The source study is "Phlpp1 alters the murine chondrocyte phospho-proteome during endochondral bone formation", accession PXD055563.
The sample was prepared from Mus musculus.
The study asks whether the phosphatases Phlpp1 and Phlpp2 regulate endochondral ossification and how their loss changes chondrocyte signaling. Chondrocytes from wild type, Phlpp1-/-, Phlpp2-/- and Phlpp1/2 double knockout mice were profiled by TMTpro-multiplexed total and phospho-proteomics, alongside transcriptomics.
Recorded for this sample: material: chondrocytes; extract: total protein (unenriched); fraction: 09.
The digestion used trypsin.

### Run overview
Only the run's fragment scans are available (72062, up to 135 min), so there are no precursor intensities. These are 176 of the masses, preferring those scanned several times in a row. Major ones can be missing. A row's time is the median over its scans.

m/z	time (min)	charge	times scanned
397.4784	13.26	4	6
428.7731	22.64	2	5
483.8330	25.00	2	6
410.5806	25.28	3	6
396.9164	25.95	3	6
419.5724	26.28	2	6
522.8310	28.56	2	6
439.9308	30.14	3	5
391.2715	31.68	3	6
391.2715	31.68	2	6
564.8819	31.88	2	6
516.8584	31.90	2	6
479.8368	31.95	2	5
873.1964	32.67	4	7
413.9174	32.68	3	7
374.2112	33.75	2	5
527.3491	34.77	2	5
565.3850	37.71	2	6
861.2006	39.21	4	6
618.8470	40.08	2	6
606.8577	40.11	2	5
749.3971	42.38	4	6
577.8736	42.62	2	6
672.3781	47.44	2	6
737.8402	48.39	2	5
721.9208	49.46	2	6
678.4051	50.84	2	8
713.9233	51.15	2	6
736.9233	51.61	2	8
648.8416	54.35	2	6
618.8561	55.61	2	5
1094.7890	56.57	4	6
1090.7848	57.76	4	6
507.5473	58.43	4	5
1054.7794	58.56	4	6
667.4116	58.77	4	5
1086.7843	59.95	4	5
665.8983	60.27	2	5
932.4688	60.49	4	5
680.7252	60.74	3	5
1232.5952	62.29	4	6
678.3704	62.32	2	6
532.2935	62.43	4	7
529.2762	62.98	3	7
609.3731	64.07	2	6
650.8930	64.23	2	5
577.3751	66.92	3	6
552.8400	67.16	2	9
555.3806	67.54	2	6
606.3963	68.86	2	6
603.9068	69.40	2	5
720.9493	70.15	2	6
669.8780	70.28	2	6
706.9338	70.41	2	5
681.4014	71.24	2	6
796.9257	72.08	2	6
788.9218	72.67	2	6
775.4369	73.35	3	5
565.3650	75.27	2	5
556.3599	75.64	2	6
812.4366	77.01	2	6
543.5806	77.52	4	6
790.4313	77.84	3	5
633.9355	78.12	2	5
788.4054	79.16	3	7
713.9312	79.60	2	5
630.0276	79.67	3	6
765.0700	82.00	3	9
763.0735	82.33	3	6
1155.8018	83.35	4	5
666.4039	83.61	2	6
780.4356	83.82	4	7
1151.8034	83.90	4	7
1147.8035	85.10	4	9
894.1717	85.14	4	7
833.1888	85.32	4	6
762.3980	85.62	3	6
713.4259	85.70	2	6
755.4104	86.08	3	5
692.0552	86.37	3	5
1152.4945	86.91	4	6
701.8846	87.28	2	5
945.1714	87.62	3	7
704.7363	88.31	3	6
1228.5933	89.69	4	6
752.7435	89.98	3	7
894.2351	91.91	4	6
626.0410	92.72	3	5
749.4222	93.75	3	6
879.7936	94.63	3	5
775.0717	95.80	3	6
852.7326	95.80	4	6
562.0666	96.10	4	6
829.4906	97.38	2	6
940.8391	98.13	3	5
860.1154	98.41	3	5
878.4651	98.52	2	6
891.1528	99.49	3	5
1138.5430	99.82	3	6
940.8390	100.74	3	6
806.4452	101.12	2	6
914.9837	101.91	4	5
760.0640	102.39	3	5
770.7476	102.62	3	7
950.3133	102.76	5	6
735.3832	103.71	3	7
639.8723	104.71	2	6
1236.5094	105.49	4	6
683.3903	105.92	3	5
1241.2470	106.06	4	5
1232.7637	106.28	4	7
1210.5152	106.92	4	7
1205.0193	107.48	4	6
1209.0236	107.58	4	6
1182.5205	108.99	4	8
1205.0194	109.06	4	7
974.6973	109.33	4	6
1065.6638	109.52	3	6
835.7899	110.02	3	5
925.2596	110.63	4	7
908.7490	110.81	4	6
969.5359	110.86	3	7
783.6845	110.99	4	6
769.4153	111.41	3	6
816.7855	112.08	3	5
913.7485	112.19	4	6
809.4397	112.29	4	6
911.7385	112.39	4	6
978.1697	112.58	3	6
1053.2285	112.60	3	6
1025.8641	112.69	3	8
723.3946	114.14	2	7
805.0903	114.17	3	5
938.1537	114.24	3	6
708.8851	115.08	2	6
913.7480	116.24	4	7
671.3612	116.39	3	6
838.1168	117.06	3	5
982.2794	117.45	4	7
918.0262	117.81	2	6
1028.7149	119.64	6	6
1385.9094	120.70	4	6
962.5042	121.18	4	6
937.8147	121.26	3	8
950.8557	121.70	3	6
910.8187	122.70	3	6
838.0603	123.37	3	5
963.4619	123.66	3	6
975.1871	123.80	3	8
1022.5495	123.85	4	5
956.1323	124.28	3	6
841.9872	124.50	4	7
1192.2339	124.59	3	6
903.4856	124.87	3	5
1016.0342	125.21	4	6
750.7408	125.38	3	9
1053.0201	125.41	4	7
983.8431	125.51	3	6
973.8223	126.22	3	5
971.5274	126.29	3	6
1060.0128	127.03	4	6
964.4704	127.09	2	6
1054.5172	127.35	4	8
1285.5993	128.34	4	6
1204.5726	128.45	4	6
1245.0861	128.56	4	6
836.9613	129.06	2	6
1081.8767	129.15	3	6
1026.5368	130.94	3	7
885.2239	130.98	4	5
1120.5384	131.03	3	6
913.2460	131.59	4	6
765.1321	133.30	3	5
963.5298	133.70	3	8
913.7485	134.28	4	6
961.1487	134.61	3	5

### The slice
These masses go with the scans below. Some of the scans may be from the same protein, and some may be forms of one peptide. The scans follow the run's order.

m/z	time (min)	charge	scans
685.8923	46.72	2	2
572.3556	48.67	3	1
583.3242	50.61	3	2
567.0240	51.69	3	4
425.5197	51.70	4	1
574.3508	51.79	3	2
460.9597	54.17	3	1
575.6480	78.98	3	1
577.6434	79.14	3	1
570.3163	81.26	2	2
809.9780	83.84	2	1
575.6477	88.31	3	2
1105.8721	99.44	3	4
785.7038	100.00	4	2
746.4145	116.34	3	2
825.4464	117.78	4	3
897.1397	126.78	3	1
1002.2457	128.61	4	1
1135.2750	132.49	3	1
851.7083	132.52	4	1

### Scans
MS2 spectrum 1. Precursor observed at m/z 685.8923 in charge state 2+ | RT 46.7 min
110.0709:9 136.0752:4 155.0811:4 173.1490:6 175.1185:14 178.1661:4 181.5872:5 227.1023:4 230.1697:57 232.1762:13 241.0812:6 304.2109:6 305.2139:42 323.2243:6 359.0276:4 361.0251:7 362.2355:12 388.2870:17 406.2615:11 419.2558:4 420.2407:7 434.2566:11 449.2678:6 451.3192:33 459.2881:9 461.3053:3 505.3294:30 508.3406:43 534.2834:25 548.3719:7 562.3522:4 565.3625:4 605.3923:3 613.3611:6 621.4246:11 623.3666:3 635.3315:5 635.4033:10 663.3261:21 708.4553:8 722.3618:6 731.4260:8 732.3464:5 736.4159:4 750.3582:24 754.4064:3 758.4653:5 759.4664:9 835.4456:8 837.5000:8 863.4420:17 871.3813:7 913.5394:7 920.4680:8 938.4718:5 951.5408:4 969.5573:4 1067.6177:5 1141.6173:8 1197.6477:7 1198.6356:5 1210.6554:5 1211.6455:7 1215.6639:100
Interpretation: (tmtpro)-GGDESIGK(tmtpro)
Confidence in the match: 0.99
Alternative assignments: none
Source protein: Protein NEDD1 (Nedd1, P33215)
Labelled peaks: 305.2139 intact tag | 362.2355 b1 | 419.2558 b2 | 451.3192 y1 | 508.3406 y2 | 534.2834 b3 | 621.4246 y3 | 635.3315 a4 | 663.3261 b4 | 708.4553 y4 | 722.3618 a5 | 732.3464 b5-H2O | 750.3582 b5 | 835.4456 a6 | 837.5000 y5 | 863.4420 b6 | 920.4680 b7

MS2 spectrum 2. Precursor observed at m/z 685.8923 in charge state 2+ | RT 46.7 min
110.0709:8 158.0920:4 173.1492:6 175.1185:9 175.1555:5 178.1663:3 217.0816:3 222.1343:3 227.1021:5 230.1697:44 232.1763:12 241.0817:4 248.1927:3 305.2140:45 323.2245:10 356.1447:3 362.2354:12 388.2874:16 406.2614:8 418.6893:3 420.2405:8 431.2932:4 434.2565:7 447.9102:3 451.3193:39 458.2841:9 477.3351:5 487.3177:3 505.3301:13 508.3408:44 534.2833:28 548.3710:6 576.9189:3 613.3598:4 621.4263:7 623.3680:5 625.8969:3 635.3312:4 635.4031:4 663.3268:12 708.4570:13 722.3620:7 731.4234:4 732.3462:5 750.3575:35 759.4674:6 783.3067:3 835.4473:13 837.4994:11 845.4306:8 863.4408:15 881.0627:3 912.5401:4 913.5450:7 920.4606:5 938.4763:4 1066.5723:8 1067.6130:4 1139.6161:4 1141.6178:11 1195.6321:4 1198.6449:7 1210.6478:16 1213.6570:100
The same precursor as scan 1 and at about the same time. Shared peaks include scan 1's b5, b6, b7, y1, y2, y3, y4 and y5.
Interpretation: (tmtpro)-GGDESIGK(tmtpro)
Confidence in the match: 0.99
Alternative assignments: none
Source protein: Protein NEDD1 (Nedd1, P33215)
Labelled peaks: 305.2140 intact tag | 362.2354 b1 | 451.3193 y1 | 508.3408 y2 | 534.2833 b3 | 621.4263 y3 | 635.3312 a4 | 663.3268 b4 | 708.4570 y4 | 722.3620 a5 | 732.3462 b5-H2O | 750.3575 b5 | 835.4473 a6 | 837.4994 y5 | 845.4306 b6-H2O | 863.4408 b6 | 920.4606 b7

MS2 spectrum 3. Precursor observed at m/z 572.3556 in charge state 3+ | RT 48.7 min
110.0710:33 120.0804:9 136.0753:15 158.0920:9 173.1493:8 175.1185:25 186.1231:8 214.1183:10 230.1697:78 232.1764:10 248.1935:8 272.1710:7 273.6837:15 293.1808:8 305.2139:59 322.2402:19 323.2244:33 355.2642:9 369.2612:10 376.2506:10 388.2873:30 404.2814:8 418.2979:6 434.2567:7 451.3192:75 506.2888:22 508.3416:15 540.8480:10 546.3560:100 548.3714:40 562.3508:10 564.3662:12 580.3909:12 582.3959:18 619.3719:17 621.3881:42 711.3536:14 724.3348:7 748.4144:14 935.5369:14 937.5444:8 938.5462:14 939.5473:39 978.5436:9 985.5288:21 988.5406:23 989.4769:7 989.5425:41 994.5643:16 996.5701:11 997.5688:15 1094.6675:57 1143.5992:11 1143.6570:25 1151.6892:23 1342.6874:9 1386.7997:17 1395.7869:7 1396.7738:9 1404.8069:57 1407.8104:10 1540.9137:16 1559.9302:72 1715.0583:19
Interpretation: (tmtpro)-K(tmtpro)LEDGP(ox)K(tmtpro)
Confidence in the match: 0.90
Alternative assignments: none
Source protein: Elongation factor 1-alpha 1 (Eef1a1, P10126)
Labelled peaks: 305.2139 intact tag | 369.2612 b1^2 | 451.3192 y1 | 546.3560 y2-H2O | 564.3662 y2 | 621.3881 y3 | 978.5436 y6 | 1094.6675 b4 | 1151.6892 b5 | 1715.0583 parent

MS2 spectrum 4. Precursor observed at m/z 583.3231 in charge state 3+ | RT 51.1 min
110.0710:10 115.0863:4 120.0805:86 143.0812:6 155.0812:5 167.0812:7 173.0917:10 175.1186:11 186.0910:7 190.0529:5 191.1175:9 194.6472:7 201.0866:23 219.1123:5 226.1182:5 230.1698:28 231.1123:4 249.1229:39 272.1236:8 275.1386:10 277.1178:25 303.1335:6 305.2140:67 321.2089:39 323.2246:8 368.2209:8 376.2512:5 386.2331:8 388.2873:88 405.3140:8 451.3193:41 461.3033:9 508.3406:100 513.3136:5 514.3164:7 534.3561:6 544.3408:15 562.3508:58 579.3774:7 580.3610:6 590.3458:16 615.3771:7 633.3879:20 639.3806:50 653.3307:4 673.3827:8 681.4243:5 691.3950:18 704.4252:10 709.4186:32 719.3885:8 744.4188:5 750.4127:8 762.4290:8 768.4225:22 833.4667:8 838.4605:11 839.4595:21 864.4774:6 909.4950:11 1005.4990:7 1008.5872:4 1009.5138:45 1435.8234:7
Interpretation: FEK(tmtpro)EAAEMGK(tmtpro)
Confidence in the match: 0.99
Alternative assignments: none
Source protein: Elongation factor 1-alpha 1 (Eef1a1, P10126) (or a close relative)
Labelled peaks: 120.0805 immonium F | 249.1229 a2 | 272.1236 int. EAA | 277.1178 b2 | 305.2140 intact tag | 451.3193 y1 | 508.3406 y2 | 615.3771 int. K(tmtpro)EA-H2O | 633.3879 int. K(tmtpro)EA | 639.3806 y3 | 673.3827 int. EK(tmtpro)E-H2O | 681.4243 a3 | 691.3950 int. EK(tmtpro)E | 704.4252 int. K(tmtpro)EAA | 709.4186 b3 | 750.4127 y4-H2O | 762.4290 int. EK(tmtpro)EA | 768.4225 y4 | 838.4605 b4 | 839.4595 y5 | 909.4950 b5

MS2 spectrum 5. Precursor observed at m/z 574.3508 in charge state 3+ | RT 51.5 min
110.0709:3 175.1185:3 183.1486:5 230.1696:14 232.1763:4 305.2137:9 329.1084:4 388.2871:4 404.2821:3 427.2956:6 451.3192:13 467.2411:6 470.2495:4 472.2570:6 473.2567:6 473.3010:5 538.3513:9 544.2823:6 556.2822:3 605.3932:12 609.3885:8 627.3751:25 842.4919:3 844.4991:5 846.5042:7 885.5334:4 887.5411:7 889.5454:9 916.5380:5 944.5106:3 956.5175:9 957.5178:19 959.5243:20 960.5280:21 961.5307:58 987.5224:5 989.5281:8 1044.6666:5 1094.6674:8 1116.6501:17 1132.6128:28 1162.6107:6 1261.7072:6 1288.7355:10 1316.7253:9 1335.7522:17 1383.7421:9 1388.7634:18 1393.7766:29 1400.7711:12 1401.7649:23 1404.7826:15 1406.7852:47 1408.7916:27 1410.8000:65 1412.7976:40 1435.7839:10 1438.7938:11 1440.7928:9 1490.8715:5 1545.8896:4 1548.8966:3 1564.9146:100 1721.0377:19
Interpretation: unknown

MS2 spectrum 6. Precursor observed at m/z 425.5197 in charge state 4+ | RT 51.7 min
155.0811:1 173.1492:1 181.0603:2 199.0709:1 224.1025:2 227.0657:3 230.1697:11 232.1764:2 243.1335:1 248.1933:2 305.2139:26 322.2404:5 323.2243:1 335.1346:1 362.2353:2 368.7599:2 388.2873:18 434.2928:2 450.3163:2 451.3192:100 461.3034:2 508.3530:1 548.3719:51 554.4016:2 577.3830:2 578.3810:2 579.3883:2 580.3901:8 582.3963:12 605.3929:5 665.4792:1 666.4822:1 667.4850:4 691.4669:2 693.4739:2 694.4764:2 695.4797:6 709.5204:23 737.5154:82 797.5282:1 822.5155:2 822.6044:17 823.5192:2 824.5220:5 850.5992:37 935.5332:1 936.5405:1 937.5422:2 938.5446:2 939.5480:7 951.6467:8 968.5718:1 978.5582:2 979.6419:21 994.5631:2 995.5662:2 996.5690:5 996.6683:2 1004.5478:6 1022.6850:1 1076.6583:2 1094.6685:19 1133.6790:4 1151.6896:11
Relative to scan 3, this peptide measures about 16.00 Da lighter. The peaks in common include that scan's b4, b5 and y1. Shifted by that mass: scan 3's y2 to 548.3719, y3 to 605.3929.
Interpretation: (tmtpro)-K(tmtpro)LEDGPK(tmtpro)
Confidence in the match: 0.99
Alternative assignments: none
Source protein: Elongation factor 1-alpha 1 (Eef1a1, P10126)
Labelled peaks: 155.0811 int. GP | 243.1335 int. LE | 305.2139 intact tag | 434.2928 y1-NH3 | 451.3192 y1 | 548.3719 y2 | 605.3929 y3 | 709.5204 a1 | 737.5154 b1 | 822.6044 a2 | 850.5992 b2 | 951.6467 a3 | 979.6419 b3 | 1076.6583 b4-H2O | 1094.6685 b4 | 1133.6790 b5-H2O | 1151.6896 b5

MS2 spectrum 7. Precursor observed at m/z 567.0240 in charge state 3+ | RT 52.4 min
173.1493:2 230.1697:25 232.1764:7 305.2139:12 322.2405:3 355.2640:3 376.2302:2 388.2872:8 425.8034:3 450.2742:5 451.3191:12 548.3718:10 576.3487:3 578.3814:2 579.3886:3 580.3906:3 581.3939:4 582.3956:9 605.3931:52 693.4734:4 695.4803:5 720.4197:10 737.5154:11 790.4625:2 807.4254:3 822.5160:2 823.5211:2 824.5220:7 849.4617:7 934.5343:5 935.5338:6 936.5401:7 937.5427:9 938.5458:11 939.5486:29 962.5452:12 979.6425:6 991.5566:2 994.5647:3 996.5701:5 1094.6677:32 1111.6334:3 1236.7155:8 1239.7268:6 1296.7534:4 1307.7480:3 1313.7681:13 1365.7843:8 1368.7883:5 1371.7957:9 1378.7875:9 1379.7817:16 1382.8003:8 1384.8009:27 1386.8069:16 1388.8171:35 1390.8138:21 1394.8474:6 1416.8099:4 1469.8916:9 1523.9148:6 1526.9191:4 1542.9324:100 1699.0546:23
Same neutral mass as scan 6, at another charge. Recurring here: scan 6's b1, b3, b4, y1, y2 and y3.
Interpretation: (tmtpro)-K(tmtpro)LEDGPK(tmtpro)
Confidence in the match: 0.99
Alternative assignments: none
Source protein: Elongation factor 1-alpha 1 (Eef1a1, P10126)
Labelled peaks: 305.2139 intact tag | 425.8034 b2^2 | 451.3191 y1 | 548.3718 y2 | 576.3487 b5^2 | 605.3931 y3 | 720.4197 y4 | 737.5154 b1 | 849.4617 y5 | 962.5452 y6 | 979.6425 b3 | 1094.6677 b4 | 1699.0546 parent

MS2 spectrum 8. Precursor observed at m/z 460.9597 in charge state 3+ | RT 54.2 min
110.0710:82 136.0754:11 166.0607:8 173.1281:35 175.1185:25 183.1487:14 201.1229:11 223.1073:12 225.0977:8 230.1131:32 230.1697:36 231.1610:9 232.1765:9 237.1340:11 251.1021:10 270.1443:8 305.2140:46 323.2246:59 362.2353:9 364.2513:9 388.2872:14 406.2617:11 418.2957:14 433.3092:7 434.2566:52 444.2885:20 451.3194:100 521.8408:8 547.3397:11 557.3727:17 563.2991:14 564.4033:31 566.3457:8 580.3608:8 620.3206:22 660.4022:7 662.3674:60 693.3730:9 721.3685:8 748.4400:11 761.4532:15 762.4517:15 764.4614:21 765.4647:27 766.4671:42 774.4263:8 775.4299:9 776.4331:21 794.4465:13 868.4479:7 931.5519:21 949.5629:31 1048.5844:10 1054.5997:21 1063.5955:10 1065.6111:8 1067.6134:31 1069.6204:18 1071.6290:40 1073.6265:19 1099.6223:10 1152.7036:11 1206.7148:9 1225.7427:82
Interpretation: not identified

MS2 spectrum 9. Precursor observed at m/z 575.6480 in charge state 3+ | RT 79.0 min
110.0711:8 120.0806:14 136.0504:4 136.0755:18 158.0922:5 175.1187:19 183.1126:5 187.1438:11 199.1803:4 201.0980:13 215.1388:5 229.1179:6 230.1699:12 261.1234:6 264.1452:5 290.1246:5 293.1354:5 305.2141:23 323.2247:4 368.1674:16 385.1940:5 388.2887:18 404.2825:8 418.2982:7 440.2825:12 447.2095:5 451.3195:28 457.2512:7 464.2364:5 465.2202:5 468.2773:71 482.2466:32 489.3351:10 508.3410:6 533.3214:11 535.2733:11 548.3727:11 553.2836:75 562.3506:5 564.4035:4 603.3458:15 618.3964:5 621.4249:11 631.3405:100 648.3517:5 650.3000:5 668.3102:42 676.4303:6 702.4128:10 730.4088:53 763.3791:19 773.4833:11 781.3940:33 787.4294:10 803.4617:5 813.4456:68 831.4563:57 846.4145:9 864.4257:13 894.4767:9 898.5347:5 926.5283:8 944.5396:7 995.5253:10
Interpretation: (tmtpro)-YYVTIIDAPGH(ox)R
Confidence in the match: 0.60
Alternative assignments: (tmtpro)-YYVTIIDAP(ox)GHR 0.15
Source protein: Elongation factor 1-alpha 1 (Eef1a1, P10126), if the peptide is right
Labelled peaks for the leading candidate: 110.0711 immonium H | 136.0755 immonium Y | 158.0922 y1-NH3 | 175.1187 y1 | 187.1438 int. TI-CO | 215.1388 int. TI | 229.1179 int. ID | 305.2141 intact tag | 368.1674 y3-NH3 | 385.1940 y3 | 440.2825 a1 | 464.2364 y4-H2O | 465.2202 y4-NH3 | 468.2773 b1 | 482.2466 y4 | 553.2836 y5 | 603.3458 a2 | 631.3405 b2 | 650.3000 y6-H2O | 668.3102 y6 | 702.4128 a3 | 730.4088 b3 | 763.3791 y7-H2O | 781.3940 y7 | 803.4617 a4 | 813.4456 b4-H2O | 831.4563 b4 | 894.4767 y8 | 926.5283 b5-H2O | 944.5396 b5 | 995.5253 y9

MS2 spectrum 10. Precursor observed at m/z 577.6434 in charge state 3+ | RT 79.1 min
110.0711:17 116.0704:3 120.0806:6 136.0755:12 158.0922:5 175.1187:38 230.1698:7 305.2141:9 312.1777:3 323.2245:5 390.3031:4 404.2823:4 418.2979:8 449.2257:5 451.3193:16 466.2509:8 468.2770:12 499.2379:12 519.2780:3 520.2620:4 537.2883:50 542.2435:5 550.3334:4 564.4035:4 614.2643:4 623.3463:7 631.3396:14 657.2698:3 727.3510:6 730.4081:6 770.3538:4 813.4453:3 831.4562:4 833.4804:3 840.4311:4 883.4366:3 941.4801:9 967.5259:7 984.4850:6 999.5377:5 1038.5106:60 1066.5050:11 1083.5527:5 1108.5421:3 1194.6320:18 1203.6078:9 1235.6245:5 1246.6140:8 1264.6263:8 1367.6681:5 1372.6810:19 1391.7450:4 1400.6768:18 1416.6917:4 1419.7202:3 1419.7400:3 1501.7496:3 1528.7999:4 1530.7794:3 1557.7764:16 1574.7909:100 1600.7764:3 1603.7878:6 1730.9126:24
Interpretation: (tmtpro)-YYVTIIDAPGHR plus a sodium ion in place of a proton (+21.982 Da), site not determined
Confidence in the match: 0.90
Alternative assignments: none
Source protein: Elongation factor 1-alpha 1 (Eef1a1, P10126)
Labelled peaks: 110.0711 immonium H | 136.0755 immonium Y | 158.0922 y1-NH3 | 175.1187 y1 | 305.2141 intact tag | 312.1777 y2 | 449.2257 y4-NH3 | 466.2509 y4 | 468.2770 b1 | 520.2620 y5-NH3 | 537.2883 y5 | 631.3396 b2 | 657.2698 y6-NH3 | 730.4081 b3 | 770.3538 y7-NH3 | 813.4453 b4-H2O | 831.4562 b4 | 883.4366 y8-NH3 | 984.4850 y9-NH3 | 1083.5527 y10-NH3 | 1194.6320 b7 | 1246.6140 y11-NH3 | 1391.7450 a10 | 1419.7400 b10 | 1730.9126 parent

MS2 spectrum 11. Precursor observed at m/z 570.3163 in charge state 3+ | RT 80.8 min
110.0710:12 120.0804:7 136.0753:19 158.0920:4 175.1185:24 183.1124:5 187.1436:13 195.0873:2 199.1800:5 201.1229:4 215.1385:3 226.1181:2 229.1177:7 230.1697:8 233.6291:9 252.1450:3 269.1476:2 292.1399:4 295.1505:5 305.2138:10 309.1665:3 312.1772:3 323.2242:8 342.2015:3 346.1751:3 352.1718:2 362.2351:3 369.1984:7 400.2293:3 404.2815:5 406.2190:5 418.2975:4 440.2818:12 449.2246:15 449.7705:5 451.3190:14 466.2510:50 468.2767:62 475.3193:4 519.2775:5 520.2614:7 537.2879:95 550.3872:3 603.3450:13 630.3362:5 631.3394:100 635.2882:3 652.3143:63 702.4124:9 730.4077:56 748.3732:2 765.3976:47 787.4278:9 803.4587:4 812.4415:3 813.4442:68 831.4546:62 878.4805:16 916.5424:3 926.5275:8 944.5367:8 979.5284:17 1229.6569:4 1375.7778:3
Compared with scan 10, the neutral mass is about 21.98 Da lighter. Shared peaks include that scan's b1, b2, b3, b4, y1, y2, y4 and y5.
Interpretation: (tmtpro)-YYVTIIDAPGHR
Confidence in the match: 0.99
Alternative assignments: none
Source protein: Elongation factor 1-alpha 1 (Eef1a1, P10126)
Labelled peaks: 110.0710 immonium H | 136.0753 immonium Y | 158.0920 y1-NH3 | 175.1185 y1 | 183.1124 int. VT-H2O | 187.1436 int. TI-CO | 195.0873 int. GH | 201.1229 int. VT | 215.1385 int. TI | 226.1181 int. APG | 229.1177 int. ID | 233.6291 y4^2 | 269.1476 y5^2 | 292.1399 int. PGH | 295.1505 y2-NH3 | 305.2138 intact tag | 312.1772 y2 | 342.2015 int. IID | 352.1718 y3-NH3 | 369.1984 y3 | 440.2818 a1 | 449.2246 y4-NH3 | 466.2510 y4 | 468.2767 b1 | 520.2614 y5-NH3 | 537.2879 y5 | 603.3450 a2 | 631.3394 b2 | 635.2882 y6-NH3 | 652.3143 y6 | 702.4124 a3 | 730.4077 b3 | 748.3732 y7-NH3 | 765.3976 y7 | 803.4587 a4 | 813.4442 b4-H2O | 831.4546 b4 | 878.4805 y8 | 916.5424 a5 | 926.5275 b5-H2O | 944.5367 b5 | 979.5284 y9

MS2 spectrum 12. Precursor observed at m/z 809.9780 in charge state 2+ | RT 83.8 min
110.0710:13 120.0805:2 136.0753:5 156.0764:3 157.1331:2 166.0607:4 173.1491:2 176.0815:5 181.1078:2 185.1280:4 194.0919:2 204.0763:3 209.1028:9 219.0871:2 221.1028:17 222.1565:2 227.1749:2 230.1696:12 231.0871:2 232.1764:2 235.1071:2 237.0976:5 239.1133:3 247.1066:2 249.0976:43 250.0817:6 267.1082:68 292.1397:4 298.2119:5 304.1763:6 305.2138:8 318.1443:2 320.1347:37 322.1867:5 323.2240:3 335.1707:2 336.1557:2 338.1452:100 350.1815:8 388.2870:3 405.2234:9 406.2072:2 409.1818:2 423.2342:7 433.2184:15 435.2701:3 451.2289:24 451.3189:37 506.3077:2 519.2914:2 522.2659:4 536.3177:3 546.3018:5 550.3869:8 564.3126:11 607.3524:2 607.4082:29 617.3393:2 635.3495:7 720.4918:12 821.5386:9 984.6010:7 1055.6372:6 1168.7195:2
Interpretation: EHALLAYTLGVK(tmtpro)
Confidence in the match: 0.99
Alternative assignments: none
Source protein: Elongation factor 1-alpha 1 (Eef1a1, P10126) (or a close relative)
Labelled peaks: 110.0710 immonium H | 136.0753 immonium Y | 157.1331 int. AL-CO | 181.1078 int. HA-CO | 185.1280 int. AL | 209.1028 int. HA | 227.1749 int. LL | 235.1071 int. AY | 239.1133 a2 | 249.0976 b2-H2O | 267.1082 b2 | 298.2119 int. ALL | 305.2138 intact tag | 318.1443 int. AYT-H2O | 320.1347 b3-H2O | 322.1867 int. HAL | 336.1557 int. AYT | 338.1452 b3 | 423.2342 a4 | 433.2184 b4-H2O | 435.2701 int. HALL | 451.2289 b4 | 451.3189 y1 | 536.3177 a5 | 546.3018 b5-H2O | 550.3869 y2 | 564.3126 b5 | 607.3524 a6 | 607.4082 y3 | 617.3393 b6-H2O | 635.3495 b6 | 720.4918 y4 | 821.5386 y5 | 984.6010 y6 | 1055.6372 y7 | 1168.7195 y8

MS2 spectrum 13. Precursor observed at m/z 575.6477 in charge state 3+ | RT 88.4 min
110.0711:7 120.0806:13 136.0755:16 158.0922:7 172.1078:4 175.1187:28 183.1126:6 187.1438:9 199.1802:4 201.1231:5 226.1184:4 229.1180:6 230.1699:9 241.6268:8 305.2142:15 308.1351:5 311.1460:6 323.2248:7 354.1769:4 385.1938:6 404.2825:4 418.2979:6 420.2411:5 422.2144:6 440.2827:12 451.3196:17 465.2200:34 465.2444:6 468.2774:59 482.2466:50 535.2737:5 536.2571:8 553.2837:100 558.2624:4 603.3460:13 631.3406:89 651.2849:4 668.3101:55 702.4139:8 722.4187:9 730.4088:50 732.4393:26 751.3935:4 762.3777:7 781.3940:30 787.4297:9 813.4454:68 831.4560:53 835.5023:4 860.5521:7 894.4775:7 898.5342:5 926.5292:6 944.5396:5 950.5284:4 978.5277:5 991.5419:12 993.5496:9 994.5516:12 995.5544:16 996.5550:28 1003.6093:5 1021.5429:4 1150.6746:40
Relative to scan 11, the neutral mass is about 15.99 Da heavier. Recurring here: scan 11's b1, b2, b3, b4, b5 and y1. Shifted by that mass, divided by the ion's charge: that scan's y3 to 385.1938, y4 to 482.2466, y4^2 to 241.6268, y5 to 553.2837, y6 to 668.3101.
Interpretation: (tmtpro)-YYVTIIDAPGH(ox)R
Confidence in the match: 0.70
Alternative assignments: (tmtpro)-YYVTIIDAP(ox)GHR 0.05
Source protein: Elongation factor 1-alpha 1 (Eef1a1, P10126), if the peptide is right
Labelled peaks for the leading candidate: 110.0711 immonium H | 136.0755 immonium Y | 158.0922 y1-NH3 | 175.1187 y1 | 183.1126 int. VT-H2O | 201.1231 int. VT | 226.1184 int. APG | 229.1180 int. ID | 241.6268 y4^2 | 305.2142 intact tag | 308.1351 int. PGH(ox) | 311.1460 y2-NH3 | 385.1938 y3 | 440.2827 a1 | 465.2200 y4-NH3 | 468.2774 b1 | 482.2466 y4 | 536.2571 y5-NH3 | 553.2837 y5 | 603.3460 a2 | 631.3406 b2 | 651.2849 y6-NH3 | 668.3101 y6 | 702.4139 a3 | 730.4088 b3 | 781.3940 y7 | 813.4454 b4-H2O | 831.4560 b4 | 894.4775 y8 | 926.5292 b5-H2O | 944.5396 b5

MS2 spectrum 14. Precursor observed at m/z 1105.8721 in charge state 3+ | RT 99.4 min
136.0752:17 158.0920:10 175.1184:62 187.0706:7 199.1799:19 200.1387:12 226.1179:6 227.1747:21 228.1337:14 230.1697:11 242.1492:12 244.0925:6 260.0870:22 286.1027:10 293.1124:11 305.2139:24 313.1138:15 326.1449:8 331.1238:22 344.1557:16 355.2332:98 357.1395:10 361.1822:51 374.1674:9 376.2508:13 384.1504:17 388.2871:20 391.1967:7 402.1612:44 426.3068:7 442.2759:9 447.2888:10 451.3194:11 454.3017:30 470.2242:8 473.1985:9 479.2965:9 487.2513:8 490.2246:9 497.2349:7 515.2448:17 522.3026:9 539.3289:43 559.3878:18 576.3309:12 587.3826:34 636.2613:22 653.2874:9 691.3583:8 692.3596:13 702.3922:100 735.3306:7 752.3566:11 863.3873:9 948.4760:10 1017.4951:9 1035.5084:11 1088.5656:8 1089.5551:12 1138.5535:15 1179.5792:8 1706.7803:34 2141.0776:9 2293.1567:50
Interpretation: SGDAAIVDMVP(ox)GK(tmtpro)PMC(cam)VESFSDYPPLGR
Confidence in the match: 0.45
Alternative assignments: SGDAAIVDMVPGK(tmtpro)PM(ox)C(cam)VESFSDYPPLGR 0.25; SGDAAIVDM(ox)VPGK(tmtpro)PMC(cam)VESFSDYPPLGR 0.15
Source protein: Elongation factor 1-alpha 1 (Eef1a1, P10126)
Labelled peaks for the leading candidate: 136.0752 immonium Y | 158.0920 y1-NH3 | 175.1184 y1 | 244.0925 int. GDA | 260.0870 b3 | 305.2139 intact tag | 313.1138 b4-H2O | 331.1238 b4 | 355.2332 int. AAIV | 374.1674 a5 | 384.1504 b5-H2O | 402.1612 b5 | 442.2759 y4 | 473.1985 int. DYPP | 487.2513 a6 | 497.2349 b6-H2O | 515.2448 b6 | 522.3026 y5-NH3 | 539.3289 y5 | 587.3826 int. GK(tmtpro)P | 702.3922 y6 | 1138.5535 y10

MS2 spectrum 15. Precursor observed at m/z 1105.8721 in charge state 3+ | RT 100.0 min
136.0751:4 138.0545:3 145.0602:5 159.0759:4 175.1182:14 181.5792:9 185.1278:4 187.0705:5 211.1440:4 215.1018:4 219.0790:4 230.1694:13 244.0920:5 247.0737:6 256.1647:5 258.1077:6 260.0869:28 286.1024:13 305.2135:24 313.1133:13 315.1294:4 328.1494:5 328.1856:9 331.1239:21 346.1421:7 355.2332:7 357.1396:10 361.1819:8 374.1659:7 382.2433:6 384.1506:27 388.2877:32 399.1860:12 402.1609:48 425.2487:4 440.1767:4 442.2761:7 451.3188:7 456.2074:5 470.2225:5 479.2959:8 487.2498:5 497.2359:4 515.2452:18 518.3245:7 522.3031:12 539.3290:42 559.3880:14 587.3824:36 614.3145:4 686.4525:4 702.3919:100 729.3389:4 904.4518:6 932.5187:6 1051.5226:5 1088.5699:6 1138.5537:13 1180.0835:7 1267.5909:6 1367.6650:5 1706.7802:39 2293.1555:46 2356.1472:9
Interpretation: SGDAAIVDMVP(ox)GK(tmtpro)PMC(cam)VESFSDYPPLGR
Confidence in the match: 0.50
Alternative assignments: SGDAAIVDMVPGK(tmtpro)PM(ox)C(cam)VESFSDYPPLGR 0.30; SGDAAIVDM(ox)VPGK(tmtpro)PMC(cam)VESFSDYPPLGR 0.15
Source protein: Elongation factor 1-alpha 1 (Eef1a1, P10126)
Labelled peaks for the leading candidate: 136.0751 immonium Y | 145.0602 b2 | 159.0759 int. DA-CO | 175.1182 y1 | 185.1278 int. AI | 187.0705 int. DA | 211.1440 int. PL | 215.1018 int. VD | 219.0790 int. DM-CO | 244.0920 int. GDA | 247.0737 int. DM | 256.1647 int. AAI | 258.1077 int. DAA | 260.0869 b3 | 305.2135 intact tag | 313.1133 b4-H2O | 315.1294 int. GDAA | 328.1856 int. IVD | 331.1239 b4 | 346.1421 int. VDM | 355.2332 int. AAIV | 374.1659 a5 | 384.1506 b5-H2O | 402.1609 b5 | 425.2487 y4-NH3 | 442.2761 y4 | 487.2498 a6 | 497.2359 b6-H2O | 515.2452 b6 | 522.3031 y5-NH3 | 539.3290 y5 | 587.3824 int. GK(tmtpro)P | 614.3145 b7 | 702.3919 y6 | 729.3389 b8 | 904.4518 y8 | 1051.5226 y9 | 1138.5537 y10 | 1267.5909 y11

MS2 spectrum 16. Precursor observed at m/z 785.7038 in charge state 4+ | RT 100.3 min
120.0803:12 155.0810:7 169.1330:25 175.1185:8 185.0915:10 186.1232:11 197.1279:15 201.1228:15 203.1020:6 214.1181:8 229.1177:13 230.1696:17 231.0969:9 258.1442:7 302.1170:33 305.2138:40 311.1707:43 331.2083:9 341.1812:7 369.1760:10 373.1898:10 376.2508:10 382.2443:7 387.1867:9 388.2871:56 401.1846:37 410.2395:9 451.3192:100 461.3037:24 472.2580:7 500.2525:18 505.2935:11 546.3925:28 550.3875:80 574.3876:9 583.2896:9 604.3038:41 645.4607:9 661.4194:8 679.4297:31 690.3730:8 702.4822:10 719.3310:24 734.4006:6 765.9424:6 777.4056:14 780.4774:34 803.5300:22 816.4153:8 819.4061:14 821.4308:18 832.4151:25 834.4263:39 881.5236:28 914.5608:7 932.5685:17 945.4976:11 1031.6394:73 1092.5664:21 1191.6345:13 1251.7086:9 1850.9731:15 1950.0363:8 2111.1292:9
Interpretation: VETGVLK(tmtpro)P(ox)GMVVTFAPVNVTTEVK(tmtpro)
Confidence in the match: 0.70
Alternative assignments: VETGVLK(tmtpro)PGM(ox)VVTFAPVNVTTEVK(tmtpro) 0.20
Source protein: Elongation factor 1-alpha 1 (Eef1a1, P10126)
Labelled peaks for the leading candidate: 120.0803 immonium F | 201.1228 a2 | 229.1177 b2 | 258.1442 int. TGV | 302.1170 int. P(ox)GM | 305.2138 intact tag | 311.1707 int. PVN | 369.1760 b4-H2O | 387.1867 b4 | 401.1846 int. P(ox)GMV | 410.2395 int. PVNV | 451.3192 y1 | 500.2525 int. P(ox)GMVV | 550.3875 y2 | 645.4607 int. VLK(tmtpro) | 661.4194 y3-H2O | 679.4297 y3 | 702.4822 int. GVLK(tmtpro) | 765.9424 b12^2 | 780.4774 y4 | 881.5236 y5 | 1031.6394 b7

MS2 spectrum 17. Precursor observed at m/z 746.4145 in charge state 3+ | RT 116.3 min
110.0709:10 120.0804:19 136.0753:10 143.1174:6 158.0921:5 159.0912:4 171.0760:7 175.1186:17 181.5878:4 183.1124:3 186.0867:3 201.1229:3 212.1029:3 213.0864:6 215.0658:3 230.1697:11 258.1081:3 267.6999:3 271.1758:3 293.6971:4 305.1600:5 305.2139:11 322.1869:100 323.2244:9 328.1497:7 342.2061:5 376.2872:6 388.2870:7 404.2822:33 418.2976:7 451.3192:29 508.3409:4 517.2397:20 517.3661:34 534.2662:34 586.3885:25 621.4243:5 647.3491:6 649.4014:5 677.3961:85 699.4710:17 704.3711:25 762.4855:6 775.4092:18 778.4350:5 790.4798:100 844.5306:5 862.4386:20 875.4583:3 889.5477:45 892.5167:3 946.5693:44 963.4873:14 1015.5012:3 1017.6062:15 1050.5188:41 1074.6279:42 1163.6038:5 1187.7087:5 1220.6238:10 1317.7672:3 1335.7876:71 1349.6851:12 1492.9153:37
Interpretation: (tmtpro)-VIC(cam)LVGAGISTSAGIPDFR
Confidence in the match: 0.99
Alternative assignments: none
Source protein: NAD-dependent protein deacetylase sirtuin-2 (Sirt2, Q8VDQ8)
Labelled peaks: 120.0804 immonium F | 158.0921 y1-NH3 | 175.1186 y1 | 183.1124 int. IS-H2O | 186.0867 int. GAG | 201.1229 int. IS | 213.0864 int. PD | 305.1600 y2-NH3 | 305.2139 intact tag | 322.1869 y2 | 376.2872 a1 | 404.2822 b1 | 517.2397 y4-NH3 | 517.3661 b2 | 534.2662 y4 | 647.3491 y5 | 649.4014 a3 | 677.3961 b3 | 704.3711 y6 | 762.4855 a4 | 775.4092 y7 | 790.4798 b4 | 862.4386 y8 | 889.5477 b5 | 946.5693 b6 | 963.4873 y9 | 1017.6062 b7 | 1050.5188 y10 | 1074.6279 b8 | 1163.6038 y11 | 1187.7087 b9 | 1220.6238 y12

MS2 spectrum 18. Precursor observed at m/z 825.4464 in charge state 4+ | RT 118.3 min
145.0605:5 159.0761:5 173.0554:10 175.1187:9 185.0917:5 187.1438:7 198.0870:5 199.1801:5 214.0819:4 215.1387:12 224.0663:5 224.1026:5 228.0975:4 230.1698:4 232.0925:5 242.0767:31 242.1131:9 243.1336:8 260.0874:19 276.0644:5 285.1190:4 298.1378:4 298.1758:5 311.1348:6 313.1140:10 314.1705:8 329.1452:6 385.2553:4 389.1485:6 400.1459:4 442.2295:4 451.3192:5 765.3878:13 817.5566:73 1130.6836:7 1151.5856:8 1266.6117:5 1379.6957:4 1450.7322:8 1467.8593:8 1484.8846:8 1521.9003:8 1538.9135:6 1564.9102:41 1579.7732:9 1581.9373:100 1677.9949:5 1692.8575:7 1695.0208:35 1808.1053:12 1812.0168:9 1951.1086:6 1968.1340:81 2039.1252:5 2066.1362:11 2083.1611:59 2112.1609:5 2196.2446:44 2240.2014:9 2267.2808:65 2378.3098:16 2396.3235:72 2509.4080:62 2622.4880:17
Interpretation: DGSASGTTLLEALDC(cam)ILPPTRPTDK(tmtpro)PLR
Confidence in the match: 0.99
Alternative assignments: none
Source protein: Elongation factor 1-alpha 1 (Eef1a1, P10126)
Labelled peaks: 145.0605 a2 | 159.0761 int. SA | 173.0554 b2 | 175.1187 y1 | 187.1438 int. TL-CO | 215.1387 int. TL | 232.0925 a3 | 242.0767 b3-H2O | 243.1336 int. LE | 260.0874 b3 | 276.0644 int. DC(cam) | 313.1140 b4-H2O | 314.1705 int. LEA | 385.2553 y3 | 389.1485 int. LDC(cam) | 400.1459 b5-H2O | 817.5566 y4 | 1130.6836 y7 | 1467.8593 y10-NH3 | 1484.8846 y10 | 1564.9102 y11-NH3 | 1581.9373 y11 | 1677.9949 y12-NH3 | 1695.0208 y12 | 1808.1053 y13 | 1951.1086 y14-NH3 | 1968.1340 y14 | 2066.1362 y15-NH3 | 2083.1611 y15 | 2196.2446 y16 | 2267.2808 y17 | 2378.3098 y18-H2O | 2396.3235 y18 | 2509.4080 y19 | 2622.4880 y20

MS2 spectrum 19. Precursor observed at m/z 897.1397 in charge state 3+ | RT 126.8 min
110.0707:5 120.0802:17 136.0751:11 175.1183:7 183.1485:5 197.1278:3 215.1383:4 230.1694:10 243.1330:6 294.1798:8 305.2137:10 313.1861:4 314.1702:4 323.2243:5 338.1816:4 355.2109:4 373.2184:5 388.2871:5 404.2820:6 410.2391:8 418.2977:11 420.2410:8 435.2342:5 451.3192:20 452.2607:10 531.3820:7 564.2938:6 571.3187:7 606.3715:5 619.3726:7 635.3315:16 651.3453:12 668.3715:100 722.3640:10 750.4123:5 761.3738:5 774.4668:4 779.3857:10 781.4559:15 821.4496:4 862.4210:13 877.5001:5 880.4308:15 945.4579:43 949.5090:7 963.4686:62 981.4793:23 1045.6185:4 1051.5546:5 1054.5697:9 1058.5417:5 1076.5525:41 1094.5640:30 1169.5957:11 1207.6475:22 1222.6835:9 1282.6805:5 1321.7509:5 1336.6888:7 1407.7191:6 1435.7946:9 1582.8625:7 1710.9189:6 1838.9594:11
Interpretation: (tmtpro)-DGSASGTTLLEALDC(cam)ILPPTRPT
Confidence in the match: 0.99
Alternative assignments: none
Source protein: Elongation factor 1-alpha 1 (Eef1a1, P10126)
Labelled peaks: 197.1278 int. TL-H2O | 215.1383 int. TL | 243.1330 int. LE | 305.2137 intact tag | 314.1702 int. LEA | 355.2109 y3-H2O | 373.2184 y3 | 420.2410 b1 | 452.2607 int. PPTR | 564.2938 b3 | 571.3187 y5 | 635.3315 b4 | 651.3453 y6-NH3 | 668.3715 y6 | 722.3640 b5 | 761.3738 b6-H2O | 779.3857 b6 | 781.4559 y7 | 862.4210 b7-H2O | 880.4308 b7 | 963.4686 b8-H2O | 981.4793 b8 | 1054.5697 y9 | 1076.5525 b9-H2O | 1094.5640 b9 | 1169.5957 y10 | 1207.6475 b10 | 1282.6805 y11 | 1336.6888 b11 | 1407.7191 b12

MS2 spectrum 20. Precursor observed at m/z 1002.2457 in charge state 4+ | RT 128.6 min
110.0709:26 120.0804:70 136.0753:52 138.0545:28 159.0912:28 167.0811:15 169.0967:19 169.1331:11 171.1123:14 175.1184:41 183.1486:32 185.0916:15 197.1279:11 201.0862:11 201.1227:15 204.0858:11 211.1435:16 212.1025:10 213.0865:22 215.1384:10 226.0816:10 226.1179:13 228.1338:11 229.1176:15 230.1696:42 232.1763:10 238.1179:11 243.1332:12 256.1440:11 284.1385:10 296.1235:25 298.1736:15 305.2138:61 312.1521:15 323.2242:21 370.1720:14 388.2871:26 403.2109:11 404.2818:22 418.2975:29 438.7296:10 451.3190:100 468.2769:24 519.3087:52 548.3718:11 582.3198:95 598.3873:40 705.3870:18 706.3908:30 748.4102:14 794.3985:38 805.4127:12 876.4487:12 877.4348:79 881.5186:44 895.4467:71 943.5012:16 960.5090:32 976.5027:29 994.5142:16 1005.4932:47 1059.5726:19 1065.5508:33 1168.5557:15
Interpretation: (tmtpro)-YNPDTVAFVPISGWNGDNMLEPSANMPWFK(tmtpro)
Confidence in the match: 0.90
Alternative assignments: none
Source protein: Elongation factor 1-alpha 1 (Eef1a1, P10126)
Labelled peaks: 120.0804 immonium F | 136.0753 immonium Y | 159.0912 immonium W | 167.0811 int. PS-H2O | 169.1331 int. VP-CO | 171.1123 int. VA | 183.1486 int. PI-CO | 185.0916 int. PS | 197.1279 int. VP | 201.1227 int. TV | 211.1435 int. PI | 212.1025 int. NP | 213.0865 int. PD | 215.1384 int. LE-CO | 243.1332 int. LE | 256.1440 int. PW-CO | 284.1385 int. PW | 298.1736 int. PIS | 305.2138 intact tag | 370.1720 int. PSAN | 451.3190 y1 | 468.2769 b1 | 582.3198 b2 | 598.3873 y2 | 794.3985 b4 | 877.4348 b5-H2O | 881.5186 y4 | 895.4467 b5 | 976.5027 b6-H2O | 994.5142 b6 | 1065.5508 b7

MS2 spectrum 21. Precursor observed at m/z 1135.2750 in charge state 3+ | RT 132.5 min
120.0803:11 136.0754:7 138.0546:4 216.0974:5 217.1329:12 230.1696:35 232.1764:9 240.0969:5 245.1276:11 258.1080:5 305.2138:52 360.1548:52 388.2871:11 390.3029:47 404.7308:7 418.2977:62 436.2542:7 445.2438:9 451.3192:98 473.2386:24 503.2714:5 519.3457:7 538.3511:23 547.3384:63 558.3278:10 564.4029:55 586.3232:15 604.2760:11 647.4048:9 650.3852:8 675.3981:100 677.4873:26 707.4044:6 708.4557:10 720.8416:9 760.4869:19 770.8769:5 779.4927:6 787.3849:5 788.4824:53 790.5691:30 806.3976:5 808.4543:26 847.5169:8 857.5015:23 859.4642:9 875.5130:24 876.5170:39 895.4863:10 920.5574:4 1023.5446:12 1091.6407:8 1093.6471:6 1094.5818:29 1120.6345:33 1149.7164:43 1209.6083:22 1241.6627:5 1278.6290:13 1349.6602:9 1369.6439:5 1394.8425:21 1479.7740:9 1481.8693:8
Interpretation: (tmtpro)-MITGTSQADC(cam)AVLIVAAGVGEFEAGISK(tmtpro)
Confidence in the match: 0.99
Alternative assignments: none
Source protein: Elongation factor 1-alpha 1 (Eef1a1, P10126) (or a close relative)
Labelled peaks: 120.0803 immonium F | 240.0969 int. EAG-H2O | 258.1080 int. EAG | 305.2138 intact tag | 436.2542 b1 | 451.3192 y1 | 538.3511 y2 | 650.3852 b3 | 707.4044 b4 | 708.4557 y4 | 779.4927 y5 | 808.4543 b5 | 895.4863 b6 | 1023.5446 b7 | 1094.5818 b8 | 1209.6083 b9 | 1241.6627 y9 | 1369.6439 b10

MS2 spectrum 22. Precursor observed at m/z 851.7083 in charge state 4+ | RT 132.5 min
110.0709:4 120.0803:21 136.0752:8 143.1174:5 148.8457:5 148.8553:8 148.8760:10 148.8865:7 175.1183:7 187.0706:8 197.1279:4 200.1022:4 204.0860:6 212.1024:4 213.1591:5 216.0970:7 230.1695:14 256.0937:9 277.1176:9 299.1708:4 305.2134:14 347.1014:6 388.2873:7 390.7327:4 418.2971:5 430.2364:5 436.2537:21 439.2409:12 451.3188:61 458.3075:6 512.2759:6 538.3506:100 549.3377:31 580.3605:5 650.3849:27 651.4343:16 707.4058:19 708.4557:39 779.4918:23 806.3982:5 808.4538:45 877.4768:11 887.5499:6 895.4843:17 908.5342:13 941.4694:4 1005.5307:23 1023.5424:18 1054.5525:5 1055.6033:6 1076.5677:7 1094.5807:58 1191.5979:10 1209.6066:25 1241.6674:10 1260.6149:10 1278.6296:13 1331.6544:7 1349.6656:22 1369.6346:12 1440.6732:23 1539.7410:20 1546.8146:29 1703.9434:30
Same neutral mass as scan 21, at another charge and at about the same time. Shared peaks include that scan's b8, b9, b10, y1, y2, y4, y5 and y9.
Interpretation: (tmtpro)-MITGTSQADC(cam)AVLIVAAGVGEFEAGISK(tmtpro)
Confidence in the match: 0.99
Alternative assignments: none
Source protein: Elongation factor 1-alpha 1 (Eef1a1, P10126) (or a close relative)
Labelled peaks: 120.0803 immonium F | 187.0706 int. AD | 200.1022 int. QA | 213.1591 int. VL | 216.0970 int. SQ | 277.1176 int. EF | 299.1708 int. VAAG | 305.2134 intact tag | 347.1014 int. ADC(cam) | 436.2537 b1 | 451.3188 y1 | 538.3506 y2 | 549.3377 b2 | 650.3849 b3 | 651.4343 y3 | 707.4058 b4 | 708.4557 y4 | 779.4918 y5 | 808.4538 b5 | 877.4768 b6-H2O | 895.4843 b6 | 908.5342 y6 | 1005.5307 b7-H2O | 1023.5424 b7 | 1055.6033 y7 | 1076.5677 b8-H2O | 1094.5807 b8 | 1191.5979 b9-H2O | 1209.6066 b9 | 1241.6674 y9 | 1369.6346 b10 | 1440.6732 b11 | 1539.7410 b12

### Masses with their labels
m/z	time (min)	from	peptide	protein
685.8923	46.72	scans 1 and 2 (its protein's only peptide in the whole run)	(tmtpro)-GGDESIGK(tmtpro)	Nedd1 (rests on one peptide)
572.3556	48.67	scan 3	(tmtpro)-K(tmtpro)LEDGP(ox)K(tmtpro)	Eef1a1
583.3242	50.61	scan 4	FEK(tmtpro)EAAEMGK(tmtpro)	Eef1a1 (or a close relative)
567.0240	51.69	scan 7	(tmtpro)-K(tmtpro)LEDGPK(tmtpro)	Eef1a1
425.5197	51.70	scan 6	(tmtpro)-K(tmtpro)LEDGPK(tmtpro)	Eef1a1
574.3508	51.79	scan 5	unassigned	-
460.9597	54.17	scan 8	unassigned	-
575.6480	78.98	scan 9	(tmtpro)-YYVTIIDAPGH(ox)R (uncertain)	Eef1a1, if the peptide is right
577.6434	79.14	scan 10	(tmtpro)-YYVTIIDAPGHR with a sodium ion in place of a proton (+21.982 Da); the site is not settled	Eef1a1
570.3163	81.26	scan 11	(tmtpro)-YYVTIIDAPGHR	Eef1a1
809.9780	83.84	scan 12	EHALLAYTLGVK(tmtpro)	Eef1a1 (or a close relative)
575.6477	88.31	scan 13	(tmtpro)-YYVTIIDAPGH(ox)R (uncertain)	Eef1a1, if the peptide is right
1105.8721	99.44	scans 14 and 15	SGDAAIVDMVP(ox)GK(tmtpro)PMC(cam)VESFSDYPPLGR (site uncertain)	Eef1a1
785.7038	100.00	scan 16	VETGVLK(tmtpro)P(ox)GMVVTFAPVNVTTEVK(tmtpro) (site uncertain)	Eef1a1
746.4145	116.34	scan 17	(tmtpro)-VIC(cam)LVGAGISTSAGIPDFR	Sirt2
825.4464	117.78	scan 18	DGSASGTTLLEALDC(cam)ILPPTRPTDK(tmtpro)PLR	Eef1a1
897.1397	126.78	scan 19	(tmtpro)-DGSASGTTLLEALDC(cam)ILPPTRPT	Eef1a1
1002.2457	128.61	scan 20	(tmtpro)-YNPDTVAFVPISGWNGDNMLEPSANMPWFK(tmtpro)	Eef1a1
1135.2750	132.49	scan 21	(tmtpro)-MITGTSQADC(cam)AVLIVAAGVGEFEAGISK(tmtpro)	Eef1a1 (or a close relative)
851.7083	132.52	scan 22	(tmtpro)-MITGTSQADC(cam)AVLIVAAGVGEFEAGISK(tmtpro)	Eef1a1 (or a close relative)

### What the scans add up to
- Scans 3, 4, 6, 7, 10, 11, 12, 14, 15, 16, 18, 19, 20, 21 and 22: 10 peptides of Elongation factor 1-alpha 1 (Eef1a1, P10126). These scans cover residues 42-51, 85-96, 102-129, 135-146, 183-212, 220-247, 267-290, 386-392 and 396-423 of its 462 residues. 3 of the peptides could also come from a close relative. Scans 9 and 13 may belong here too.